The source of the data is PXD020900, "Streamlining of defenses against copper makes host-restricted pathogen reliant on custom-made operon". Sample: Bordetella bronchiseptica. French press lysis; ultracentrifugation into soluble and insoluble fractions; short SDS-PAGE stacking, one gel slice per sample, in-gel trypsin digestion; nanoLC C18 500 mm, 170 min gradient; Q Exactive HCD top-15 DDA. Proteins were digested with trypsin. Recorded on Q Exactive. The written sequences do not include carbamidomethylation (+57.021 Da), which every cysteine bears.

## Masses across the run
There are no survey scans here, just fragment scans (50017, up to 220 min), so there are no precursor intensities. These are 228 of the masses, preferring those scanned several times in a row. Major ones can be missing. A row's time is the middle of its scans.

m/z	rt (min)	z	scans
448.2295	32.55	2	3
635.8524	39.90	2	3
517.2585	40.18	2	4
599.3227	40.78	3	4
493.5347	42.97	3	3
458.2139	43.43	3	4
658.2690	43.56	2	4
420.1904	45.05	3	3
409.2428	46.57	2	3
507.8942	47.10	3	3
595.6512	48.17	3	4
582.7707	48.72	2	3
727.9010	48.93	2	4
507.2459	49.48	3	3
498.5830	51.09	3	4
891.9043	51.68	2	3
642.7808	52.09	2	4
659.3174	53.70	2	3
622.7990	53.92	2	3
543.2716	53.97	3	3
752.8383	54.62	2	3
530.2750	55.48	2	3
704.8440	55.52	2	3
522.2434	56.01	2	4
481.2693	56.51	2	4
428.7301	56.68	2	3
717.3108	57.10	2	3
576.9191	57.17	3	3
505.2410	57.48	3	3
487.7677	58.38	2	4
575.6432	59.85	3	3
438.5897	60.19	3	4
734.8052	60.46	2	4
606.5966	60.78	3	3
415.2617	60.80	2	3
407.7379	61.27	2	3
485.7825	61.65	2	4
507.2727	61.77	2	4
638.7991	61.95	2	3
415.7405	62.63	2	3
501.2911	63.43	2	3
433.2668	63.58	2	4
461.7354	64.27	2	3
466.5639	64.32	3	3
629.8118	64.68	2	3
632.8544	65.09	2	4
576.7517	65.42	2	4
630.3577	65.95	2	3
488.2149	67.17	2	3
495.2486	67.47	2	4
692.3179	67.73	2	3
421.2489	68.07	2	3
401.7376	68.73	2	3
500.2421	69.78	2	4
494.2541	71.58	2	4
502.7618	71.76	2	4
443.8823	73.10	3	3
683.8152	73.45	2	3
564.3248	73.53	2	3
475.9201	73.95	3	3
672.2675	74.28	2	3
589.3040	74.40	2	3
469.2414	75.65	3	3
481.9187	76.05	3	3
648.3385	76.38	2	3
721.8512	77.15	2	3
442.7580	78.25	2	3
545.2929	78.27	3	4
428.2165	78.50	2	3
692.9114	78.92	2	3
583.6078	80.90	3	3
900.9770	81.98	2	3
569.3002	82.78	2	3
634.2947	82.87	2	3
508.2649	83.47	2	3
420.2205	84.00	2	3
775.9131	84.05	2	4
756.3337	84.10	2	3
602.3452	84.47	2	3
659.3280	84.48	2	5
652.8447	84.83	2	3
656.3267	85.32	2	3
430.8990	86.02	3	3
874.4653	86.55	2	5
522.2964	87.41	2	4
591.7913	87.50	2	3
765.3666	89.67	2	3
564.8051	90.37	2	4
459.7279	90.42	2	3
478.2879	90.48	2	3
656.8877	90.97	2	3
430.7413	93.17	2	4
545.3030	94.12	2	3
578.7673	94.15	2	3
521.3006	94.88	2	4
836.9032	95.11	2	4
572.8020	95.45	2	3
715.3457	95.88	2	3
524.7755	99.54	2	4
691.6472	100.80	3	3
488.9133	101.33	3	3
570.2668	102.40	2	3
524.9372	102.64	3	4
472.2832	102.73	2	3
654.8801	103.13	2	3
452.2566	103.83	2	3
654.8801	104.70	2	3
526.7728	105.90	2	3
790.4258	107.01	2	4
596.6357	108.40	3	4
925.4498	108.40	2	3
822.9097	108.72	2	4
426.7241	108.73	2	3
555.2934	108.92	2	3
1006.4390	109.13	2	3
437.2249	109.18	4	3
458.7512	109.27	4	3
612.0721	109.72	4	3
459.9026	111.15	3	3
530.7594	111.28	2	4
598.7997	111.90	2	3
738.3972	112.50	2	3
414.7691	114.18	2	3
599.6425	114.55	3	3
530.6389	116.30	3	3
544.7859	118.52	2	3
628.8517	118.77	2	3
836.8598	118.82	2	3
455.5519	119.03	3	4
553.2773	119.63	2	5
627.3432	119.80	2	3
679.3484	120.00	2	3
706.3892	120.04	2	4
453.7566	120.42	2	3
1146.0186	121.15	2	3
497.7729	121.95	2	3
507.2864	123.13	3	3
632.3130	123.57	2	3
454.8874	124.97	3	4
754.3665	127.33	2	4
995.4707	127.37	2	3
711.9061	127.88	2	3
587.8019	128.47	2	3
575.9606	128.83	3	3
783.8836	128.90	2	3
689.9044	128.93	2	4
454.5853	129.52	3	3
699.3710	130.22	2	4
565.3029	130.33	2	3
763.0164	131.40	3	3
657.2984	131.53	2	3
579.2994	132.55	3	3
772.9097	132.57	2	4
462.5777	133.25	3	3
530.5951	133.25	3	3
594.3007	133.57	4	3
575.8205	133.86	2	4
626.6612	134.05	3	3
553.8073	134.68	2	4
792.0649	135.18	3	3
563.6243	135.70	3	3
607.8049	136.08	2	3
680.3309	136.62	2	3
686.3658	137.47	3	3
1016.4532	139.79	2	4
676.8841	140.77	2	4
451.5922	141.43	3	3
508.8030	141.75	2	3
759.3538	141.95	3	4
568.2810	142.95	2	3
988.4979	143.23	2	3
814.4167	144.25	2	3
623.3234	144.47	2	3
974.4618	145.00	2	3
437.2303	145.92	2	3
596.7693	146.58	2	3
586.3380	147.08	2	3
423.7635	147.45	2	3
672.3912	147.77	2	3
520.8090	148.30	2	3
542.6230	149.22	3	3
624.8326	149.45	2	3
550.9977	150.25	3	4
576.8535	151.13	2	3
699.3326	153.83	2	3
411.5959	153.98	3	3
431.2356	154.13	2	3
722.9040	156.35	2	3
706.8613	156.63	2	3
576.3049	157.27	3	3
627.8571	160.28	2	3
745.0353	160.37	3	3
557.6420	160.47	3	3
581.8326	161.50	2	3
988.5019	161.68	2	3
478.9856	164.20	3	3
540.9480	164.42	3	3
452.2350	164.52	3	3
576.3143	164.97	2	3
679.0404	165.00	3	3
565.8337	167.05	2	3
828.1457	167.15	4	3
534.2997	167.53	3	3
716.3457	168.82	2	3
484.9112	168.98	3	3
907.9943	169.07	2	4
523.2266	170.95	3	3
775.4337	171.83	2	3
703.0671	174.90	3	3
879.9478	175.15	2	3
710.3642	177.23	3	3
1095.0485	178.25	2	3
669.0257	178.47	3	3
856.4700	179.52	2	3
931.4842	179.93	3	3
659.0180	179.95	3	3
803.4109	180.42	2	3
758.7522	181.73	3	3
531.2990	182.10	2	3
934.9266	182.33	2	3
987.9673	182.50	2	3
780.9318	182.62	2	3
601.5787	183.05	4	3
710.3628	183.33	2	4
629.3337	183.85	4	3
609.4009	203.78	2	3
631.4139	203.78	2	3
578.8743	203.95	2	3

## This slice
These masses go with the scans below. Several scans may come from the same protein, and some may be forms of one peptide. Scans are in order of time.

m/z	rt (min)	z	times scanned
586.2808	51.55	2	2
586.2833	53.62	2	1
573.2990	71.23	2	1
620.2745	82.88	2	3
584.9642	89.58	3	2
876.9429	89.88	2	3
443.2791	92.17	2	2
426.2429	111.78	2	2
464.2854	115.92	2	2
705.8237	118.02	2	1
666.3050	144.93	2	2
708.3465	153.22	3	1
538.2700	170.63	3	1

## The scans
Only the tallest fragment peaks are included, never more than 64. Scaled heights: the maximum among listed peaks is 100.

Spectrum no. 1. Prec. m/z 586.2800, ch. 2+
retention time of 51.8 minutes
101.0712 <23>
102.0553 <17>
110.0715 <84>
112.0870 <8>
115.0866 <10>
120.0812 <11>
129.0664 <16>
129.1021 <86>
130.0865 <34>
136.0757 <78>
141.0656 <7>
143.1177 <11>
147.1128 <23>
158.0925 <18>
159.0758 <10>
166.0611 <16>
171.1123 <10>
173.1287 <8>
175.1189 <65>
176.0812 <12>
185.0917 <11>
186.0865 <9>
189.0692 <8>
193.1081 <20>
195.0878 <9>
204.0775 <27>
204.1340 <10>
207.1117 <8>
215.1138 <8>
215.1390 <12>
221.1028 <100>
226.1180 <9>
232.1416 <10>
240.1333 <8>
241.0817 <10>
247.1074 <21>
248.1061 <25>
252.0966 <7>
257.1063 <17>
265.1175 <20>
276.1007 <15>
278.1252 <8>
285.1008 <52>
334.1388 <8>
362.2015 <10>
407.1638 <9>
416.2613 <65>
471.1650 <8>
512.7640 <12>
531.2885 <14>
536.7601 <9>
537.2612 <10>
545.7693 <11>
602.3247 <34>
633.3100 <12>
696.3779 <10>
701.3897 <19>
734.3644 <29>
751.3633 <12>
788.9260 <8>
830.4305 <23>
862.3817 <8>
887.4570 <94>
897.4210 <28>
Rank 1: M[+15.9949]HGEVADALGR
Confidence: confident
Source protein: Probable enoyl-CoA hydratase (paaG, A0A0H3LXU8)
Annotation:
mz,ion
102.0553,Imm-E
110.0715,Imm-H
112.0870,Imm-R-NH3
158.0925,y1-NH3
175.1189,y1
215.1138,y2-NH3
221.1028,b2-CH4SO
232.1416,y2
257.1063,a2
278.1252,b3-CH4SO
285.1008,b2
407.1638,b4-CH4SO
416.2613,y4
471.1650,b4
512.7640,y10 2+
531.2885,y5
602.3247,y6
701.3897,y7
830.4305,y8
887.4570,y9

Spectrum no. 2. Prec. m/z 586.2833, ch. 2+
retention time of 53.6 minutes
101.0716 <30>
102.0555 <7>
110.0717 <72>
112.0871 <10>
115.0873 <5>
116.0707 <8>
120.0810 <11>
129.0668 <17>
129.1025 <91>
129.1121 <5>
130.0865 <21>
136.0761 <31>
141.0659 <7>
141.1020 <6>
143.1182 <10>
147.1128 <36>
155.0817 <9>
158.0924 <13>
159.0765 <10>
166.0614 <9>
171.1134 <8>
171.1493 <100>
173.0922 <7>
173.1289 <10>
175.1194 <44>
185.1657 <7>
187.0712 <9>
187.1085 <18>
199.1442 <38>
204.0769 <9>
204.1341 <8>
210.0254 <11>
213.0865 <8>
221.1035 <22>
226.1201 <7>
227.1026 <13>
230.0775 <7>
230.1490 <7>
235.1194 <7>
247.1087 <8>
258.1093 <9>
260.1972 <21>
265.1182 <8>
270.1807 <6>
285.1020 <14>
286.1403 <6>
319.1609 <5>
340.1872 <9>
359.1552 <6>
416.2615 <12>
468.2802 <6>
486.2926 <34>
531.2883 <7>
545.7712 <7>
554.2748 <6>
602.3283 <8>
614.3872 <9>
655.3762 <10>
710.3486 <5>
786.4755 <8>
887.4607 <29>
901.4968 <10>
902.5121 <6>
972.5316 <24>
Same precursor as scan 1, but 2 min later. Shared peaks include that scan's b2, y1, y4, y5, y6 and y9.
Rank 1: M[+15.9949]HGEVADALGR
Confidence: fairly confident
Source protein: Probable enoyl-CoA hydratase (paaG, A0A0H3LXU8)
Annotation:
mz,ion
102.0555,Imm-E
110.0717,Imm-H
112.0871,Imm-R-NH3
129.1121,Imm-R
158.0924,y1-NH3
175.1194,y1
221.1035,b2-CH4SO
285.1020,b2
416.2615,y4
531.2883,y5
602.3283,y6
887.4607,y9

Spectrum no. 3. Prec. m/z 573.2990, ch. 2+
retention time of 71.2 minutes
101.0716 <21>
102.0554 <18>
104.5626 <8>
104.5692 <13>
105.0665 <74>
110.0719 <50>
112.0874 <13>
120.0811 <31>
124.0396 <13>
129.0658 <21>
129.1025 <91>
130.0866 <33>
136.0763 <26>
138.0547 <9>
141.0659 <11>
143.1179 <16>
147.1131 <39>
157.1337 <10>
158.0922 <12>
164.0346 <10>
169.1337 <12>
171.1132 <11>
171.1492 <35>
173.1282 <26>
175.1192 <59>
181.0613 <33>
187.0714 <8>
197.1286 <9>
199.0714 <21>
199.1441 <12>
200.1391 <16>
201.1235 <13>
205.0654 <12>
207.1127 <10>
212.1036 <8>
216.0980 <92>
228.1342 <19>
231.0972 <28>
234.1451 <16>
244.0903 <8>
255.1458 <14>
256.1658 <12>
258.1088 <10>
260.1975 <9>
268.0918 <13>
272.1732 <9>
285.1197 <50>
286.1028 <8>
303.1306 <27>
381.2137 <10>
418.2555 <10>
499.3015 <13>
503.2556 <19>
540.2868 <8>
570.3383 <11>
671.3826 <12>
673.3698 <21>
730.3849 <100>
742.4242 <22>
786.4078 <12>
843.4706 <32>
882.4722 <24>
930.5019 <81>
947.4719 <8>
Rank 1: SQSIGGLAQER
Confidence: confident
Source protein: AbiEi antitoxin C-terminal domain-containing protein (BB0382, A0A0H3LH11)
Annotation:
mz,ion
101.0716,Imm-Q
102.0554,Imm-E
112.0874,Imm-R-NH3
158.0922,y1-NH3
175.1192,y1
199.0714,b2-NH3
216.0980,b2
228.1342,int IGG
285.1197,b3-H2O
286.1028,b3-NH3
303.1306,b3
503.2556,y4
673.3698,y6
730.3849,y7
843.4706,y8
930.5019,y9

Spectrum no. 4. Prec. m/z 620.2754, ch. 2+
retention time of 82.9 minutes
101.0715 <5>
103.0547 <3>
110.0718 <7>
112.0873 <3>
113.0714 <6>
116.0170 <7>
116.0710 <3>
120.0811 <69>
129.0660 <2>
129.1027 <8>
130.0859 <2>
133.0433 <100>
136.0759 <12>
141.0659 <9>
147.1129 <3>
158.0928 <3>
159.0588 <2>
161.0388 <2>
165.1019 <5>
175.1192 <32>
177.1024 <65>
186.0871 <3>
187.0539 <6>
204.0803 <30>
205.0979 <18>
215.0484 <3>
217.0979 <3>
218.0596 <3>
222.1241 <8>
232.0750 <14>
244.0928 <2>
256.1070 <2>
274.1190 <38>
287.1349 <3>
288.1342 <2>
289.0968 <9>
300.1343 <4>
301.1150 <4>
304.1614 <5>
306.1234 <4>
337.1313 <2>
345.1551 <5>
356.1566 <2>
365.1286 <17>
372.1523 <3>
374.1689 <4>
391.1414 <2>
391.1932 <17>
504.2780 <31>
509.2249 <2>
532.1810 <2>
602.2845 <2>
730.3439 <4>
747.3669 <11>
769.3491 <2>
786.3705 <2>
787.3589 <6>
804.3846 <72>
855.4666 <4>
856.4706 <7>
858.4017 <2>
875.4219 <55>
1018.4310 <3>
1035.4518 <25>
Rank 1: GFCAGQDLSER
Confidence: confident
Source protein: Probable enoyl-CoA hydratase (paaG, A0A0H3LXU8)
Annotation:
mz,ion
101.0715,Imm-Q
112.0873,Imm-R-NH3
120.0811,Imm-F
129.0660,int AG
133.0433,Imm-C(cam)
158.0928,y1-NH3
175.1192,y1
177.1024,a2
186.0871,int GQ
204.0803,int CA-CO
205.0979,b2
232.0750,int CA
244.0928,int QD
287.1349,y2-NH3
289.0968,int CAG
301.1150,int GQD
304.1614,y2
337.1313,a3
365.1286,b3
372.1523,int AGQD
374.1689,y3-NH3
391.1932,y3
504.2780,y4
509.2249,y9-H2O 2+
602.2845,y5-NH3
730.3439,y6-NH3
747.3669,y6
786.3705,y7-H2O
787.3589,y7-NH3
804.3846,y7
858.4017,y8-NH3
875.4219,y8
1018.4310,y9-NH3
1035.4518,y9

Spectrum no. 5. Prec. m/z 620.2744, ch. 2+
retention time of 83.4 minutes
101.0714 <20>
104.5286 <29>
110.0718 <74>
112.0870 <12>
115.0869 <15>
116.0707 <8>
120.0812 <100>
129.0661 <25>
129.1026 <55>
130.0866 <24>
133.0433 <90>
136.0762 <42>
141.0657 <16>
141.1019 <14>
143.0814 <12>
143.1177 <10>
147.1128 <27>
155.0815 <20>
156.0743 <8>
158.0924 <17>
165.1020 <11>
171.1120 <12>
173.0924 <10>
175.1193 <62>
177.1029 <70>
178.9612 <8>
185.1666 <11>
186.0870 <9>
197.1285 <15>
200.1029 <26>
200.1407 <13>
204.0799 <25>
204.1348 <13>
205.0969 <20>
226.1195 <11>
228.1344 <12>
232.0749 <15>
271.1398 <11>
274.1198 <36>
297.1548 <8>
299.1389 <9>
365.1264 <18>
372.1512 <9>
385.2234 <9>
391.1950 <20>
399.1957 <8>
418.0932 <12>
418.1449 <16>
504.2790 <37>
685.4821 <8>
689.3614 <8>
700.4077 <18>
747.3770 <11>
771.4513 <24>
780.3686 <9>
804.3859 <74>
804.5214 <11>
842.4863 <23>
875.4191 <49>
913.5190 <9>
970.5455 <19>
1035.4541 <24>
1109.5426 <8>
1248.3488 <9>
Same precursor as scan 4. Shared peaks include scan 4's b2, b3, y1, y3, y4, y7, y8 and y9.
Rank 1: GFCAGQDLSER
Confidence: confident
Source protein: Probable enoyl-CoA hydratase (paaG, A0A0H3LXU8)
Annotation:
mz,ion
101.0714,Imm-Q
112.0870,Imm-R-NH3
120.0812,Imm-F
133.0433,Imm-C(cam)
158.0924,y1-NH3
175.1193,y1
177.1029,a2
205.0969,b2
365.1264,b3
372.1512,int AGQD
391.1950,y3
504.2790,y4
804.3859,y7
875.4191,y8
1035.4541,y9

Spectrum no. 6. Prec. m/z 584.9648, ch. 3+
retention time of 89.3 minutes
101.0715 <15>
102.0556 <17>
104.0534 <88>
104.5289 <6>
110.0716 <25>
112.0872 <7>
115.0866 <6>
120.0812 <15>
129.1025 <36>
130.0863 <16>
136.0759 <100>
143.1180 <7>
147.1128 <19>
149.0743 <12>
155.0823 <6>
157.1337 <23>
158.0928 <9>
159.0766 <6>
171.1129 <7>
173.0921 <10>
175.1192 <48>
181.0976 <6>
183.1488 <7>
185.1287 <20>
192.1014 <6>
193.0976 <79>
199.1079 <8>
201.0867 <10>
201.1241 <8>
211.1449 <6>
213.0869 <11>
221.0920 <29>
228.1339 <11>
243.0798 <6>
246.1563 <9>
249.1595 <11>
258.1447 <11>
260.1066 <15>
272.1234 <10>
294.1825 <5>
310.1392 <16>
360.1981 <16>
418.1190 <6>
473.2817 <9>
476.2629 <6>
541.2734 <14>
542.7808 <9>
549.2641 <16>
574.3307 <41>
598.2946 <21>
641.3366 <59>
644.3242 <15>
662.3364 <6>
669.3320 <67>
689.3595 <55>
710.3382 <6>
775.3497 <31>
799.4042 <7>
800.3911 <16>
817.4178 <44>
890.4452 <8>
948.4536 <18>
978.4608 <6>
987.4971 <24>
Rank 1: RPTADGAPPDLGETVEK
Confidence: confident
Source protein: Probable enoyl-CoA hydratase (paaG, A0A0H3LXU8)
Annotation:
mz,ion
102.0556,Imm-E
112.0872,Imm-R-NH3
129.1025,y1-H2O
130.0863,y1-NH3
147.1128,y1
258.1447,y2-H2O
541.2734,b5
542.7808,y10 2+
598.2946,b6
641.3366,a7
644.3242,y6-H2O
662.3364,y6
669.3320,b7
890.4452,y8
978.4608,b10
987.4971,y9
Looks chimeric with: GYMQDTLNAR (2+, m/z 584.77): y1 175.1192, b2 221.0920, y2 246.1563, y3 360.1981, y4 473.2817, y5 574.3307, y6 689.3595, y7 817.4178, y8 948.4536

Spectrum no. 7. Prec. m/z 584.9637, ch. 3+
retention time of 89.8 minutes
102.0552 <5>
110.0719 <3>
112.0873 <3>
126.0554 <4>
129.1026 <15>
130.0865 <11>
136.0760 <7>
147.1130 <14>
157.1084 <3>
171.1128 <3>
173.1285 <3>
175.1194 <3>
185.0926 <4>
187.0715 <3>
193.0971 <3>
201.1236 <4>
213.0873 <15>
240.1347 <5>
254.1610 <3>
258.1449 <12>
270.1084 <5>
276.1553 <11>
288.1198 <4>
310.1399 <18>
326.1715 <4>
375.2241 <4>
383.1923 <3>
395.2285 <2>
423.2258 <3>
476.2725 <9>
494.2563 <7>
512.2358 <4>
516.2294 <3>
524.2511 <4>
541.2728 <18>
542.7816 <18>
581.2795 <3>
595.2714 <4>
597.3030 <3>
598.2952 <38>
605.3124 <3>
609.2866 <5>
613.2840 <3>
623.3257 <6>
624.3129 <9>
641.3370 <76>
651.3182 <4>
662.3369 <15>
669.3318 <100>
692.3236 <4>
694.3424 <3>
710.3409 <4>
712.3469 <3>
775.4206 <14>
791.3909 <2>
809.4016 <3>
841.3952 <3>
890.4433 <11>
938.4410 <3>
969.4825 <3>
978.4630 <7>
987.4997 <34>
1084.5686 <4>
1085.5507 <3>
The same precursor as scan 6. Shared peaks include that scan's b6, b7, b10, y1, y6, y8, y9 and y10 2+.
Rank 1: RPTADGAPPDLGETVEK
Confidence: confident
Source protein: Probable enoyl-CoA hydratase (paaG, A0A0H3LXU8)
Annotation:
mz,ion
102.0552,Imm-E
112.0873,Imm-R-NH3
129.1026,y1-H2O
130.0865,y1-NH3
147.1130,y1
171.1128,int LG
173.1285,int TV-CO
185.0926,int PD-CO
187.0715,int AD
201.1236,int TV
213.0873,int PD
254.1610,b2
258.1449,y2-H2O
270.1084,int TAD-H2O
276.1553,y2
288.1198,int TAD
310.1399,int PPD
326.1715,int PDL
375.2241,y3
383.1923,int PDLG
423.2258,int PPDL
476.2725,y4
494.2563,y9 2+
512.2358,int PDLGE
524.2511,b5-NH3
541.2728,b5
542.7816,y10 2+
598.2952,b6
605.3124,y5
609.2866,int PPDLGE
613.2840,int PDLGET
641.3370,a7
651.3182,b7-H2O
662.3369,y6
669.3318,b7
775.4206,y7
890.4433,y8
969.4825,y9-H2O
978.4630,b10
987.4997,y9

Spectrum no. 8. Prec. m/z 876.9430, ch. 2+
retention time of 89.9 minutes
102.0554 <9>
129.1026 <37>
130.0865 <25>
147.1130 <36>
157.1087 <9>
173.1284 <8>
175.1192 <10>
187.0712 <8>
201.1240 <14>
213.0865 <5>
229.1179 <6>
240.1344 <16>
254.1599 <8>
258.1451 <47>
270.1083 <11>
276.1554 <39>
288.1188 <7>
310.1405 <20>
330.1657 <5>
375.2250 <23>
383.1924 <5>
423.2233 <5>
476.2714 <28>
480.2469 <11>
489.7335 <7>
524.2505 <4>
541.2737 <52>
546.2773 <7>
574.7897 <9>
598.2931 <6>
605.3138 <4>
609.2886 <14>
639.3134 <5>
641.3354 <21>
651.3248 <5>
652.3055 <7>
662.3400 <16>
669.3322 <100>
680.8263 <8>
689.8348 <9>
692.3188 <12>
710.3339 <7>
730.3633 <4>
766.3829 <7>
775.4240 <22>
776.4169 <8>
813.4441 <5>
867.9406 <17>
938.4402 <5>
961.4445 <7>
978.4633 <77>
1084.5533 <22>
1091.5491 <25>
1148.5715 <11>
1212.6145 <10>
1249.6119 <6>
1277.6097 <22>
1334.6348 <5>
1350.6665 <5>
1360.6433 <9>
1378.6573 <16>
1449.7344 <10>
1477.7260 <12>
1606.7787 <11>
The same neutral mass as scan 6, at another charge. Recurring here: scan 6's b5, b6, b7, b10, y1 and y6.
Rank 1: RPTADGAPPDLGETVEK
Confidence: confident
Source protein: Probable enoyl-CoA hydratase (paaG, A0A0H3LXU8)
Annotation:
mz,ion
102.0554,Imm-E
129.1026,y1-H2O
130.0865,y1-NH3
147.1130,y1
173.1284,int TV-CO
187.0712,int AD
201.1240,int TV
213.0865,int PD
229.1179,int DL
254.1599,b2
258.1451,y2-H2O
270.1083,int TAD-H2O
276.1554,y2
288.1188,int TAD
310.1405,int PPD
330.1657,int ETV
375.2250,y3
383.1924,int PDLG
423.2233,b9-H2O 2+
476.2714,y4
480.2469,int PPDLG
489.7335,b10 2+
524.2505,b5-NH3
541.2737,b5
546.2773,b11 2+
574.7897,b12 2+
598.2931,b6
605.3138,y5
609.2886,int PPDLGE
639.3134,b13 2+
641.3354,a7
651.3248,b7-H2O
652.3055,b7-NH3
662.3400,y6
669.3322,b7
680.8263,b14-H2O 2+
689.8348,b14 2+
730.3633,b15-H2O 2+
766.3829,b8
775.4240,y7
867.9406,p-H2O 2+
961.4445,b10-NH3
978.4633,b10
1084.5533,y10
1091.5491,b11
1148.5715,b12
1212.6145,y12
1249.6119,a13
1277.6097,b13
1350.6665,a14
1360.6433,b14-H2O
1378.6573,b14
1449.7344,a15
1477.7260,b15
1606.7787,b16

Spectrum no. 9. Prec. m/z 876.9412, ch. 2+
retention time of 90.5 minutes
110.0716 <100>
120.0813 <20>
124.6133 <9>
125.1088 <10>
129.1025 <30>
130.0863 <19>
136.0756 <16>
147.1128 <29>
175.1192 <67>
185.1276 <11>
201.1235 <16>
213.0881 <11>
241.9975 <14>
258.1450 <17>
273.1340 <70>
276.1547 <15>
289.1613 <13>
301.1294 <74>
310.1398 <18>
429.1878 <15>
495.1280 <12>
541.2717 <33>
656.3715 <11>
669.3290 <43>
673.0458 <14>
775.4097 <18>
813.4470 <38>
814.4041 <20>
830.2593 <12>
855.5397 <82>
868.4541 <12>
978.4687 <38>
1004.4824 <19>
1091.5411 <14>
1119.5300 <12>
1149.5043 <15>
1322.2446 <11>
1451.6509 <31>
Same neutral mass as scan 7, in a different charge state. The peaks in common include scan 7's b5, b7, b10, y1, y2 and y7.
Rank 1: RPTADGAPPDLGETVEK
Confidence: fairly confident
Source protein: Probable enoyl-CoA hydratase (paaG, A0A0H3LXU8)
Annotation:
mz,ion
129.1025,y1-H2O
130.0863,y1-NH3
147.1128,y1
258.1450,y2-H2O
276.1547,y2
310.1398,int PPD
541.2717,b5
669.3290,b7
775.4097,y7
978.4687,b10
1091.5411,b11

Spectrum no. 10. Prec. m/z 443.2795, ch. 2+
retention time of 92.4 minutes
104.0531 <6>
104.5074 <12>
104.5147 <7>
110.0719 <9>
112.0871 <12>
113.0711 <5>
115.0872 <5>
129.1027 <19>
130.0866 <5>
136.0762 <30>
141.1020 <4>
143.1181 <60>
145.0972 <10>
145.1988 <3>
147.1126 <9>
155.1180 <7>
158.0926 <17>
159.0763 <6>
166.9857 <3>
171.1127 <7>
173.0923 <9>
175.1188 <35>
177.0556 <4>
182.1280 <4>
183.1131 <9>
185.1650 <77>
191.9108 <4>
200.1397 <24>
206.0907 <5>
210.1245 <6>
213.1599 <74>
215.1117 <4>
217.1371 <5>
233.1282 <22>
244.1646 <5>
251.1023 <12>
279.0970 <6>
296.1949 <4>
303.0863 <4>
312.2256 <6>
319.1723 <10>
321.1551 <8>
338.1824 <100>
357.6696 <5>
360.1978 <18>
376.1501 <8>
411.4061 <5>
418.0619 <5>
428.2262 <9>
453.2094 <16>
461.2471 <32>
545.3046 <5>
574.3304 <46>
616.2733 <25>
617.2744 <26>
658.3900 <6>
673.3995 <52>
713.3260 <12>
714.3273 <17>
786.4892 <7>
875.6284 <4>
Rank 1: VLVLTGAGR
Confidence: confident
Source protein: Probable enoyl-CoA hydratase (paaG, A0A0H3LXU8)
Annotation:
mz,ion
112.0871,Imm-R-NH3
158.0926,y1-NH3
175.1188,y1
185.1650,a2
213.1599,b2
215.1117,y2-NH3
312.2256,b3
360.1978,y4
461.2471,y5
574.3304,y6
673.3995,y7
786.4892,y8

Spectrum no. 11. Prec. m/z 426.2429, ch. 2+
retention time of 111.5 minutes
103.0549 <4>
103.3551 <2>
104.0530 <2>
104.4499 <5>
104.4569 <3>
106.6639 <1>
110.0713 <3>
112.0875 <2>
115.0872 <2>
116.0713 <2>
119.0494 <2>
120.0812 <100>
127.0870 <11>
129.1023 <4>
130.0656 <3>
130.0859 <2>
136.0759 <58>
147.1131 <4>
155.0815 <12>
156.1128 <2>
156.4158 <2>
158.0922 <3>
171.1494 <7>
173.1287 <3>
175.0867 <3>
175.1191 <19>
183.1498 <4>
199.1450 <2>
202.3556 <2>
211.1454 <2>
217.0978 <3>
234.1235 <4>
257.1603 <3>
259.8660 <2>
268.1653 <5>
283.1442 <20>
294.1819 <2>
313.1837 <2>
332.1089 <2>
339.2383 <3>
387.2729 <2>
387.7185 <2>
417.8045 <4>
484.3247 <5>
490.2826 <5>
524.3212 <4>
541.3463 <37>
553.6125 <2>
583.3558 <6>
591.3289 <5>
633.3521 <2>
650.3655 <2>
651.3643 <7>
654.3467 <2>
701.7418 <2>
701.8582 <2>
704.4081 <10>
Rank 1: FYGPLVR
Confidence: confident
Source protein: Probable enoyl-CoA hydratase (paaG, A0A0H3LXU8)
Annotation:
mz,ion
112.0875,Imm-R-NH3
120.0812,Imm-F
127.0870,int GP-CO
136.0759,Imm-Y
155.0815,int GP
158.0922,y1-NH3
175.1191,y1
183.1498,int PL-CO
211.1454,int PL
257.1603,y2-NH3
268.1653,int GPL
283.1442,a2
387.2729,y3
484.3247,y4
524.3212,y5-NH3
541.3463,y5
704.4081,y6

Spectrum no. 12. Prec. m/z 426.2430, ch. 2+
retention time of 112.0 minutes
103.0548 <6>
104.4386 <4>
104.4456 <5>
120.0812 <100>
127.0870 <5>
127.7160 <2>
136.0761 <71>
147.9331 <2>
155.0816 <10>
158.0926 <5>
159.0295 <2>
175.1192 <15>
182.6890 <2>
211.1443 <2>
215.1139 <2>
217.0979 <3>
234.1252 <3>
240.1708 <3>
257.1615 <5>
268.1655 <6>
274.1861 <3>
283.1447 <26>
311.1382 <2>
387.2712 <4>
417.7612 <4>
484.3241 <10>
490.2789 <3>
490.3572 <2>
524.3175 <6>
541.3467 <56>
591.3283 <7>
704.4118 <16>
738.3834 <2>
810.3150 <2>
The same precursor as scan 11. Recurring here: that scan's y1, y3, y4, y5 and y6.
Rank 1: FYGPLVR
Confidence: confident
Source protein: Probable enoyl-CoA hydratase (paaG, A0A0H3LXU8)
Annotation:
mz,ion
120.0812,Imm-F
127.0870,int GP-CO
136.0761,Imm-Y
155.0816,int GP
158.0926,y1-NH3
175.1192,y1
211.1443,int PL
257.1615,y2-NH3
268.1655,int GPL
274.1861,y2
283.1447,a2
311.1382,b2
387.2712,y3
484.3241,y4
524.3175,y5-NH3
541.3467,y5
704.4118,y6

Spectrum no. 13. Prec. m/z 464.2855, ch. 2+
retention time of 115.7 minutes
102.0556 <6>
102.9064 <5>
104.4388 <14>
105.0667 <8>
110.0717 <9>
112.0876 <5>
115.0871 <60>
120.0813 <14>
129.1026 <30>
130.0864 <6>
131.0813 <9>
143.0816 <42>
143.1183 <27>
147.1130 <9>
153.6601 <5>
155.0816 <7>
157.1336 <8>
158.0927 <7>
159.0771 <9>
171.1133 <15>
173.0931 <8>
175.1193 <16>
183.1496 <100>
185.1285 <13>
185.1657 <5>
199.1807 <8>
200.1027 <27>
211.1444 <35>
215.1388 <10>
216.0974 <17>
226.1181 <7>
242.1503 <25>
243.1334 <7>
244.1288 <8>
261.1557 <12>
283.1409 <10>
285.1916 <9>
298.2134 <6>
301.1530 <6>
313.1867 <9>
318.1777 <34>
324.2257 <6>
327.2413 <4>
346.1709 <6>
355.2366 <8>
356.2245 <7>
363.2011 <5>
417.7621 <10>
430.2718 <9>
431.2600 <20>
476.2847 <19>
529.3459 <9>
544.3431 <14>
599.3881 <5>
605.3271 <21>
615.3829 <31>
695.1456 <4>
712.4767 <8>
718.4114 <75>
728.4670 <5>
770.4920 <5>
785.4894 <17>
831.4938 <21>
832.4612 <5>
Rank 1: AAGLALLGNK
Confidence: confident
Source protein: Probable enoyl-CoA hydratase (paaG, A0A0H3LXU8)
Annotation:
mz,ion
115.0871,a2
129.1026,y1-H2O
130.0864,y1-NH3
143.0816,b2
147.1130,y1
200.1027,b3
242.1503,int AGL
244.1288,y2-NH3
261.1557,y2
285.1916,a4
298.2134,int LAL
301.1530,y3-NH3
313.1867,b4
318.1777,y3
355.2366,int GLAL
356.2245,y7-NH3 2+
431.2600,y4
544.3431,y5
615.3829,y6
728.4670,y7
785.4894,y8

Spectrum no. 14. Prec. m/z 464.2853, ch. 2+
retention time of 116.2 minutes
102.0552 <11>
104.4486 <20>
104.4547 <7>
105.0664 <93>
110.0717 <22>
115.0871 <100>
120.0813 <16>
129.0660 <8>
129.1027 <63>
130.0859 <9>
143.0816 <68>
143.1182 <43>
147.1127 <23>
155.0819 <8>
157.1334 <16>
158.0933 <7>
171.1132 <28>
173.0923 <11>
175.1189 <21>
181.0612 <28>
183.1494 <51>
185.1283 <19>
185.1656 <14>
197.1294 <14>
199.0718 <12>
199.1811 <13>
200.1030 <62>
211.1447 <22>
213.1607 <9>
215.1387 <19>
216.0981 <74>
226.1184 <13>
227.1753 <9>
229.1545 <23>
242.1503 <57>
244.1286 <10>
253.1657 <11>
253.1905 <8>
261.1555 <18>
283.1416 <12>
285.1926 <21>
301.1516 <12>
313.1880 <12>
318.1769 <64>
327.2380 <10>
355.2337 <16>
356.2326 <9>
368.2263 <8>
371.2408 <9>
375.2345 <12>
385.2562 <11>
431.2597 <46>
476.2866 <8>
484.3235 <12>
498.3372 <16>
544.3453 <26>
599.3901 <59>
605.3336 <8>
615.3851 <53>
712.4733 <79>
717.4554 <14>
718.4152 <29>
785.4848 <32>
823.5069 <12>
The same precursor as scan 13. Recurring here: scan 13's b4, y1, y2, y3, y4, y5, y6 and y8.
Rank 1: AAGLALLGNK
Confidence: confident
Source protein: Probable enoyl-CoA hydratase (paaG, A0A0H3LXU8)
Annotation:
mz,ion
115.0871,a2
129.1027,y1-H2O
130.0859,y1-NH3
143.0816,b2
147.1127,y1
200.1030,b3
242.1503,int AGL
244.1286,y2-NH3
261.1555,y2
285.1926,a4
301.1516,y3-NH3
313.1880,b4
318.1769,y3
355.2337,int GLAL
431.2597,y4
544.3453,y5
615.3851,y6
785.4848,y8

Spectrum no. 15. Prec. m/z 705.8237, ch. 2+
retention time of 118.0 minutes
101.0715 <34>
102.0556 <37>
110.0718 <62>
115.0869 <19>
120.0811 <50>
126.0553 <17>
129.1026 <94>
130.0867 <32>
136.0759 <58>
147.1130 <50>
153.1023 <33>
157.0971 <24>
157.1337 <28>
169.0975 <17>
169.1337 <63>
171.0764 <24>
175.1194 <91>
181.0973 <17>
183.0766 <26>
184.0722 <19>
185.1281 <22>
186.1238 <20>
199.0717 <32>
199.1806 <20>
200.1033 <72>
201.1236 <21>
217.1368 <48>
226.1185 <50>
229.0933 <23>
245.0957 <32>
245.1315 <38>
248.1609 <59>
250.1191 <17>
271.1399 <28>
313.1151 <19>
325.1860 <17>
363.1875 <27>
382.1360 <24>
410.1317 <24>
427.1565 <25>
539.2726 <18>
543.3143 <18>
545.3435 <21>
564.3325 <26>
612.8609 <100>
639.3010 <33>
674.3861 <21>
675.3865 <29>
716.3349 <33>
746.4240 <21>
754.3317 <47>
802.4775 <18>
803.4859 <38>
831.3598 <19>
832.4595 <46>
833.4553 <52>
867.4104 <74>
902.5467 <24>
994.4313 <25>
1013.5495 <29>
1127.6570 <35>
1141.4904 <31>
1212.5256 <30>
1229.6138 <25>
Rank 1: ESNNVIDFEDTK
Confidence: confident
Source protein: AbiEi antitoxin C-terminal domain-containing protein (BB0382, A0A0H3LH11)
Annotation:
mz,ion
102.0556,a1
120.0811,Imm-F
129.1026,y1-H2O
130.0867,y1-NH3
147.1130,y1
199.0717,b2-H2O
248.1609,y2
313.1151,b3-H2O
363.1875,y3
427.1565,b4-H2O
639.3010,y5
754.3317,y6
867.4104,y7
Looks chimeric with: AQAFYDSYQYR (2+, m/z 706.32): y1 175.1194, b2 200.1033, b3 271.1399, y5 716.3349, y6 831.3598, y7 994.4313, y8 1141.4904, y9 1212.5256

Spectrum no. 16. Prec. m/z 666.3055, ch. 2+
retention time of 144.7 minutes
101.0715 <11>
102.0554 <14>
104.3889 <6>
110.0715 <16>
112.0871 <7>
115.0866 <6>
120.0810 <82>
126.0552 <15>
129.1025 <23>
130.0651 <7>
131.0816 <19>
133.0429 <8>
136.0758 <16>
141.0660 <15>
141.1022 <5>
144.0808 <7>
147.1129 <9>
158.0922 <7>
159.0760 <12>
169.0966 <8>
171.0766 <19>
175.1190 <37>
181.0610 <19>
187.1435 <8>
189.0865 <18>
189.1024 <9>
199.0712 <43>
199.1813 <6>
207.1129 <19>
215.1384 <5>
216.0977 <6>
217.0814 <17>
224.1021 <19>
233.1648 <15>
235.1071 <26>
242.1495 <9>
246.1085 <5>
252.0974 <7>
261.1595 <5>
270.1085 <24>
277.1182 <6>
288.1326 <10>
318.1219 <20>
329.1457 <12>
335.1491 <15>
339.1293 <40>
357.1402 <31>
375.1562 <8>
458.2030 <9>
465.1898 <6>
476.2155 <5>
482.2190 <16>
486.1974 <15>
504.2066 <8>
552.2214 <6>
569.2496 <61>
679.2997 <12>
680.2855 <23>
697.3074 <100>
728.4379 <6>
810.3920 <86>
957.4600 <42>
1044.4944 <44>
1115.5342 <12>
Rank 1: ESASFIQSFCR
Confidence: confident
Source protein: Probable enoyl-CoA hydratase (paaG, A0A0H3LXU8)
Annotation:
mz,ion
101.0715,Imm-Q
102.0554,a1
112.0871,Imm-R-NH3
120.0810,Imm-F
131.0816,int SA-CO
133.0429,Imm-C(cam)
141.0660,int SA-H2O
158.0922,y1-NH3
159.0760,int SA
175.1190,y1
189.0865,a2
199.0712,b2-H2O
207.1129,int SF-CO
216.0977,int QS
217.0814,b2
233.1648,int FI-CO
235.1071,int SF
242.1495,int IQ
246.1085,int SAS
261.1595,int FI
270.1085,b3-H2O
318.1219,y2-NH3
335.1491,y2
357.1402,b4-H2O
465.1898,y3-NH3
482.2190,y3
504.2066,b5-H2O
552.2214,y4-NH3
569.2496,y4
679.2997,y5-H2O
680.2855,y5-NH3
697.3074,y5
810.3920,y6
957.4600,y7
1044.4944,y8
1115.5342,y9

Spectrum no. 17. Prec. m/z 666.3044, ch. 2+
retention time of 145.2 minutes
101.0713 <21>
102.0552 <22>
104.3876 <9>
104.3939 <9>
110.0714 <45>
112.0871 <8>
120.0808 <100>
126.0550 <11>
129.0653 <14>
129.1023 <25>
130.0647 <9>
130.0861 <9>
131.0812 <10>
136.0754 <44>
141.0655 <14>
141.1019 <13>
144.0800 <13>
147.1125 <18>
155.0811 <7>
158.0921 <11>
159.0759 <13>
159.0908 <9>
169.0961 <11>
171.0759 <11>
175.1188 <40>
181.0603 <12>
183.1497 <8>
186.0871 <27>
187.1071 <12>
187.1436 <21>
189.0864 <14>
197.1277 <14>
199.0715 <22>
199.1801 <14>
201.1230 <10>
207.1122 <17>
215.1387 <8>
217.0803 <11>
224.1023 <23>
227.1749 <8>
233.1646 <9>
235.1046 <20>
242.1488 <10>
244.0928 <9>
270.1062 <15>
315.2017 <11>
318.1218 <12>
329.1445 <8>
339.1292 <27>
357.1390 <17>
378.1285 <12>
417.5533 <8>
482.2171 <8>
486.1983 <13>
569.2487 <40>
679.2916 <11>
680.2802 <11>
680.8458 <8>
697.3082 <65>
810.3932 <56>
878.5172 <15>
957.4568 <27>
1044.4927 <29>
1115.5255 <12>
The same precursor as scan 16. The peaks in common include scan 16's y1, y3, y4, y5, y6, y7, y8 and y9.
Rank 1: ESASFIQSFCR
Confidence: confident
Source protein: Probable enoyl-CoA hydratase (paaG, A0A0H3LXU8)
Annotation:
mz,ion
101.0713,Imm-Q
102.0552,a1
112.0871,Imm-R-NH3
120.0808,Imm-F
131.0812,int SA-CO
141.0655,int SA-H2O
158.0921,y1-NH3
159.0759,int SA
175.1188,y1
189.0864,a2
199.0715,b2-H2O
217.0803,b2
242.1488,int IQ
270.1062,b3-H2O
318.1218,y2-NH3
357.1390,b4-H2O
482.2171,y3
569.2487,y4
679.2916,y5-H2O
680.2802,y5-NH3
697.3082,y5
810.3932,y6
957.4568,y7
1044.4927,y8
1115.5255,y9

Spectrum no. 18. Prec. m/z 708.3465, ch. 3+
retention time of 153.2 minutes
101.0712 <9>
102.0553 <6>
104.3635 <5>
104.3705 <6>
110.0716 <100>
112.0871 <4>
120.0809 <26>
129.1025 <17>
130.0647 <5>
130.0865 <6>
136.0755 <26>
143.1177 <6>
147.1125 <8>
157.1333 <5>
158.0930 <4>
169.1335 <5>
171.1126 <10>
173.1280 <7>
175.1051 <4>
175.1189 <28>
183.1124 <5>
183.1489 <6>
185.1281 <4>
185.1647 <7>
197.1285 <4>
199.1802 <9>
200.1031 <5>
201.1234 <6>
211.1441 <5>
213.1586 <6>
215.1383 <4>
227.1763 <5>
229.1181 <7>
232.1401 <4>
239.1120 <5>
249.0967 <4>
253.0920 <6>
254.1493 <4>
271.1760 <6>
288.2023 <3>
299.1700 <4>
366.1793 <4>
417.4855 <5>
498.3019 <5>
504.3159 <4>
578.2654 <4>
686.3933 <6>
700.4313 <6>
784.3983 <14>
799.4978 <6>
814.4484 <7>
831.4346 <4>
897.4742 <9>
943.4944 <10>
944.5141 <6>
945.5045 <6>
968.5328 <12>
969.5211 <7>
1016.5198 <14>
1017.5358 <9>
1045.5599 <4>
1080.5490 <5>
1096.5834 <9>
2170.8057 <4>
Rank 1: IDHTYPYHQAIGFYLER
Confidence: fairly confident
Source protein: AbiEi antitoxin C-terminal domain-containing protein (BB0382, A0A0H3LH11)
Annotation:
mz,ion
101.0712,Imm-Q
102.0553,Imm-E
110.0716,Imm-H
112.0871,Imm-R-NH3
120.0809,Imm-F
136.0755,Imm-Y
143.1177,int IG-CO
157.1333,int AI-CO
158.0930,y1-NH3
171.1126,int IG
175.1189,y1
185.1281,int AI
200.1031,int QA
201.1234,a2
229.1181,b2
239.1120,int HT
253.0920,int DH
366.1793,b3
578.2654,b9 2+
784.3983,y6
897.4742,y7
968.5328,y8
1096.5834,y9

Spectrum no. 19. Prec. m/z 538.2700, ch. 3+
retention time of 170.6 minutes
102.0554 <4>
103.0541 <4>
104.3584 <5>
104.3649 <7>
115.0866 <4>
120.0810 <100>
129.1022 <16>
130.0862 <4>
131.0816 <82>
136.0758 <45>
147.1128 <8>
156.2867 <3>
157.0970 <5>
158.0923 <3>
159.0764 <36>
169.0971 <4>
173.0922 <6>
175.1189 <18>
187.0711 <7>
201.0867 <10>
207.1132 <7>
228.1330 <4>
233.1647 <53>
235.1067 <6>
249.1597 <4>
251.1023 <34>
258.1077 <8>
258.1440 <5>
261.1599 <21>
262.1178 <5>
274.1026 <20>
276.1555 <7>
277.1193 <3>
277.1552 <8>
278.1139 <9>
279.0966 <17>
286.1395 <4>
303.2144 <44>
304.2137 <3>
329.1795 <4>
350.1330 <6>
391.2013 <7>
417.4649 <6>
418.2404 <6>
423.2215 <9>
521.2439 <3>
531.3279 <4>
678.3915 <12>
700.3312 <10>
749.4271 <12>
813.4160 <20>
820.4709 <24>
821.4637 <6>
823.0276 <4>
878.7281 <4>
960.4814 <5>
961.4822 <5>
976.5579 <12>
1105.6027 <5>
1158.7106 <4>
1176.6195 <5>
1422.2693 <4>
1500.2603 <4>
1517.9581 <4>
Rank 1: SADYAEGVAAFLDKR
Confidence: confident
Source protein: Probable enoyl-CoA hydratase (paaG, A0A0H3LXU8)
Annotation:
mz,ion
102.0554,Imm-E
120.0810,Imm-F
129.1022,int GV-CO
131.0816,a2
136.0758,Imm-Y
157.0970,int GV
158.0923,y1-NH3
159.0764,b2
173.0922,int AE-CO
175.1189,y1
187.0711,int AD
201.0867,int AE
207.1132,int YA-CO
228.1330,int GVA
235.1067,int YA
251.1023,int DY-CO
258.1077,int AEG
274.1026,b3
279.0966,int DY
286.1395,int EGV
303.2144,y2
350.1330,int ADY
418.2404,y3
531.3279,y4
678.3915,y5
749.4271,y6
820.4709,y7
976.5579,y9
1105.6027,y10
1176.6195,y11
Looks chimeric with: LFLYNFEK (2+, m/z 537.29): y1 147.1128, b2 261.1599, y2 276.1555, y3 423.2215, y5 700.3312, y6 813.4160, y7 960.4814

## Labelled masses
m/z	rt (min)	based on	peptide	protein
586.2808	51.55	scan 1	M[+15.9949]HGEVADALGR	paaG
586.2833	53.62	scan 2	M[+15.9949]HGEVADALGR	paaG
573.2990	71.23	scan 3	SQSIGGLAQER	AbiEi antitoxin C-terminal domain-containing protein (A0A0H3LH11)
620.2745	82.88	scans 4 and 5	GFCAGQDLSER	paaG
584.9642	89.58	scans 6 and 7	RPTADGAPPDLGETVEK	paaG
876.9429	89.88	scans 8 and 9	RPTADGAPPDLGETVEK	paaG
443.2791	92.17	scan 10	VLVLTGAGR	paaG
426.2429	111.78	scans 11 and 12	FYGPLVR	paaG
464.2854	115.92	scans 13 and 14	AAGLALLGNK	paaG
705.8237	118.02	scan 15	ESNNVIDFEDTK	AbiEi antitoxin C-terminal domain-containing protein (A0A0H3LH11)
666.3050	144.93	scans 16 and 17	ESASFIQSFCR	paaG
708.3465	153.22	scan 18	IDHTYPYHQAIGFYLER	AbiEi antitoxin C-terminal domain-containing protein (A0A0H3LH11)
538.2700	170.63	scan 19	SADYAEGVAAFLDKR	paaG

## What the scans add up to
- Scans 1, 2, 4, 5, 6, 7, 8, 9, 10, 11, 12, 13, 14, 16, 17 and 19: 8 peptides of Probable enoyl-CoA hydratase (paaG, A0A0H3LXU8). These scans cover residues 32-42, 50-93, 128-138, 160-169 and 241-255 of its 262 residues.
- Scans 3, 15 and 18: 3 peptides of AbiEi antitoxin C-terminal domain-containing protein (BB0382, A0A0H3LH11). These scans cover residues 127-137, 148-159 and 236-252 of its 295 residues.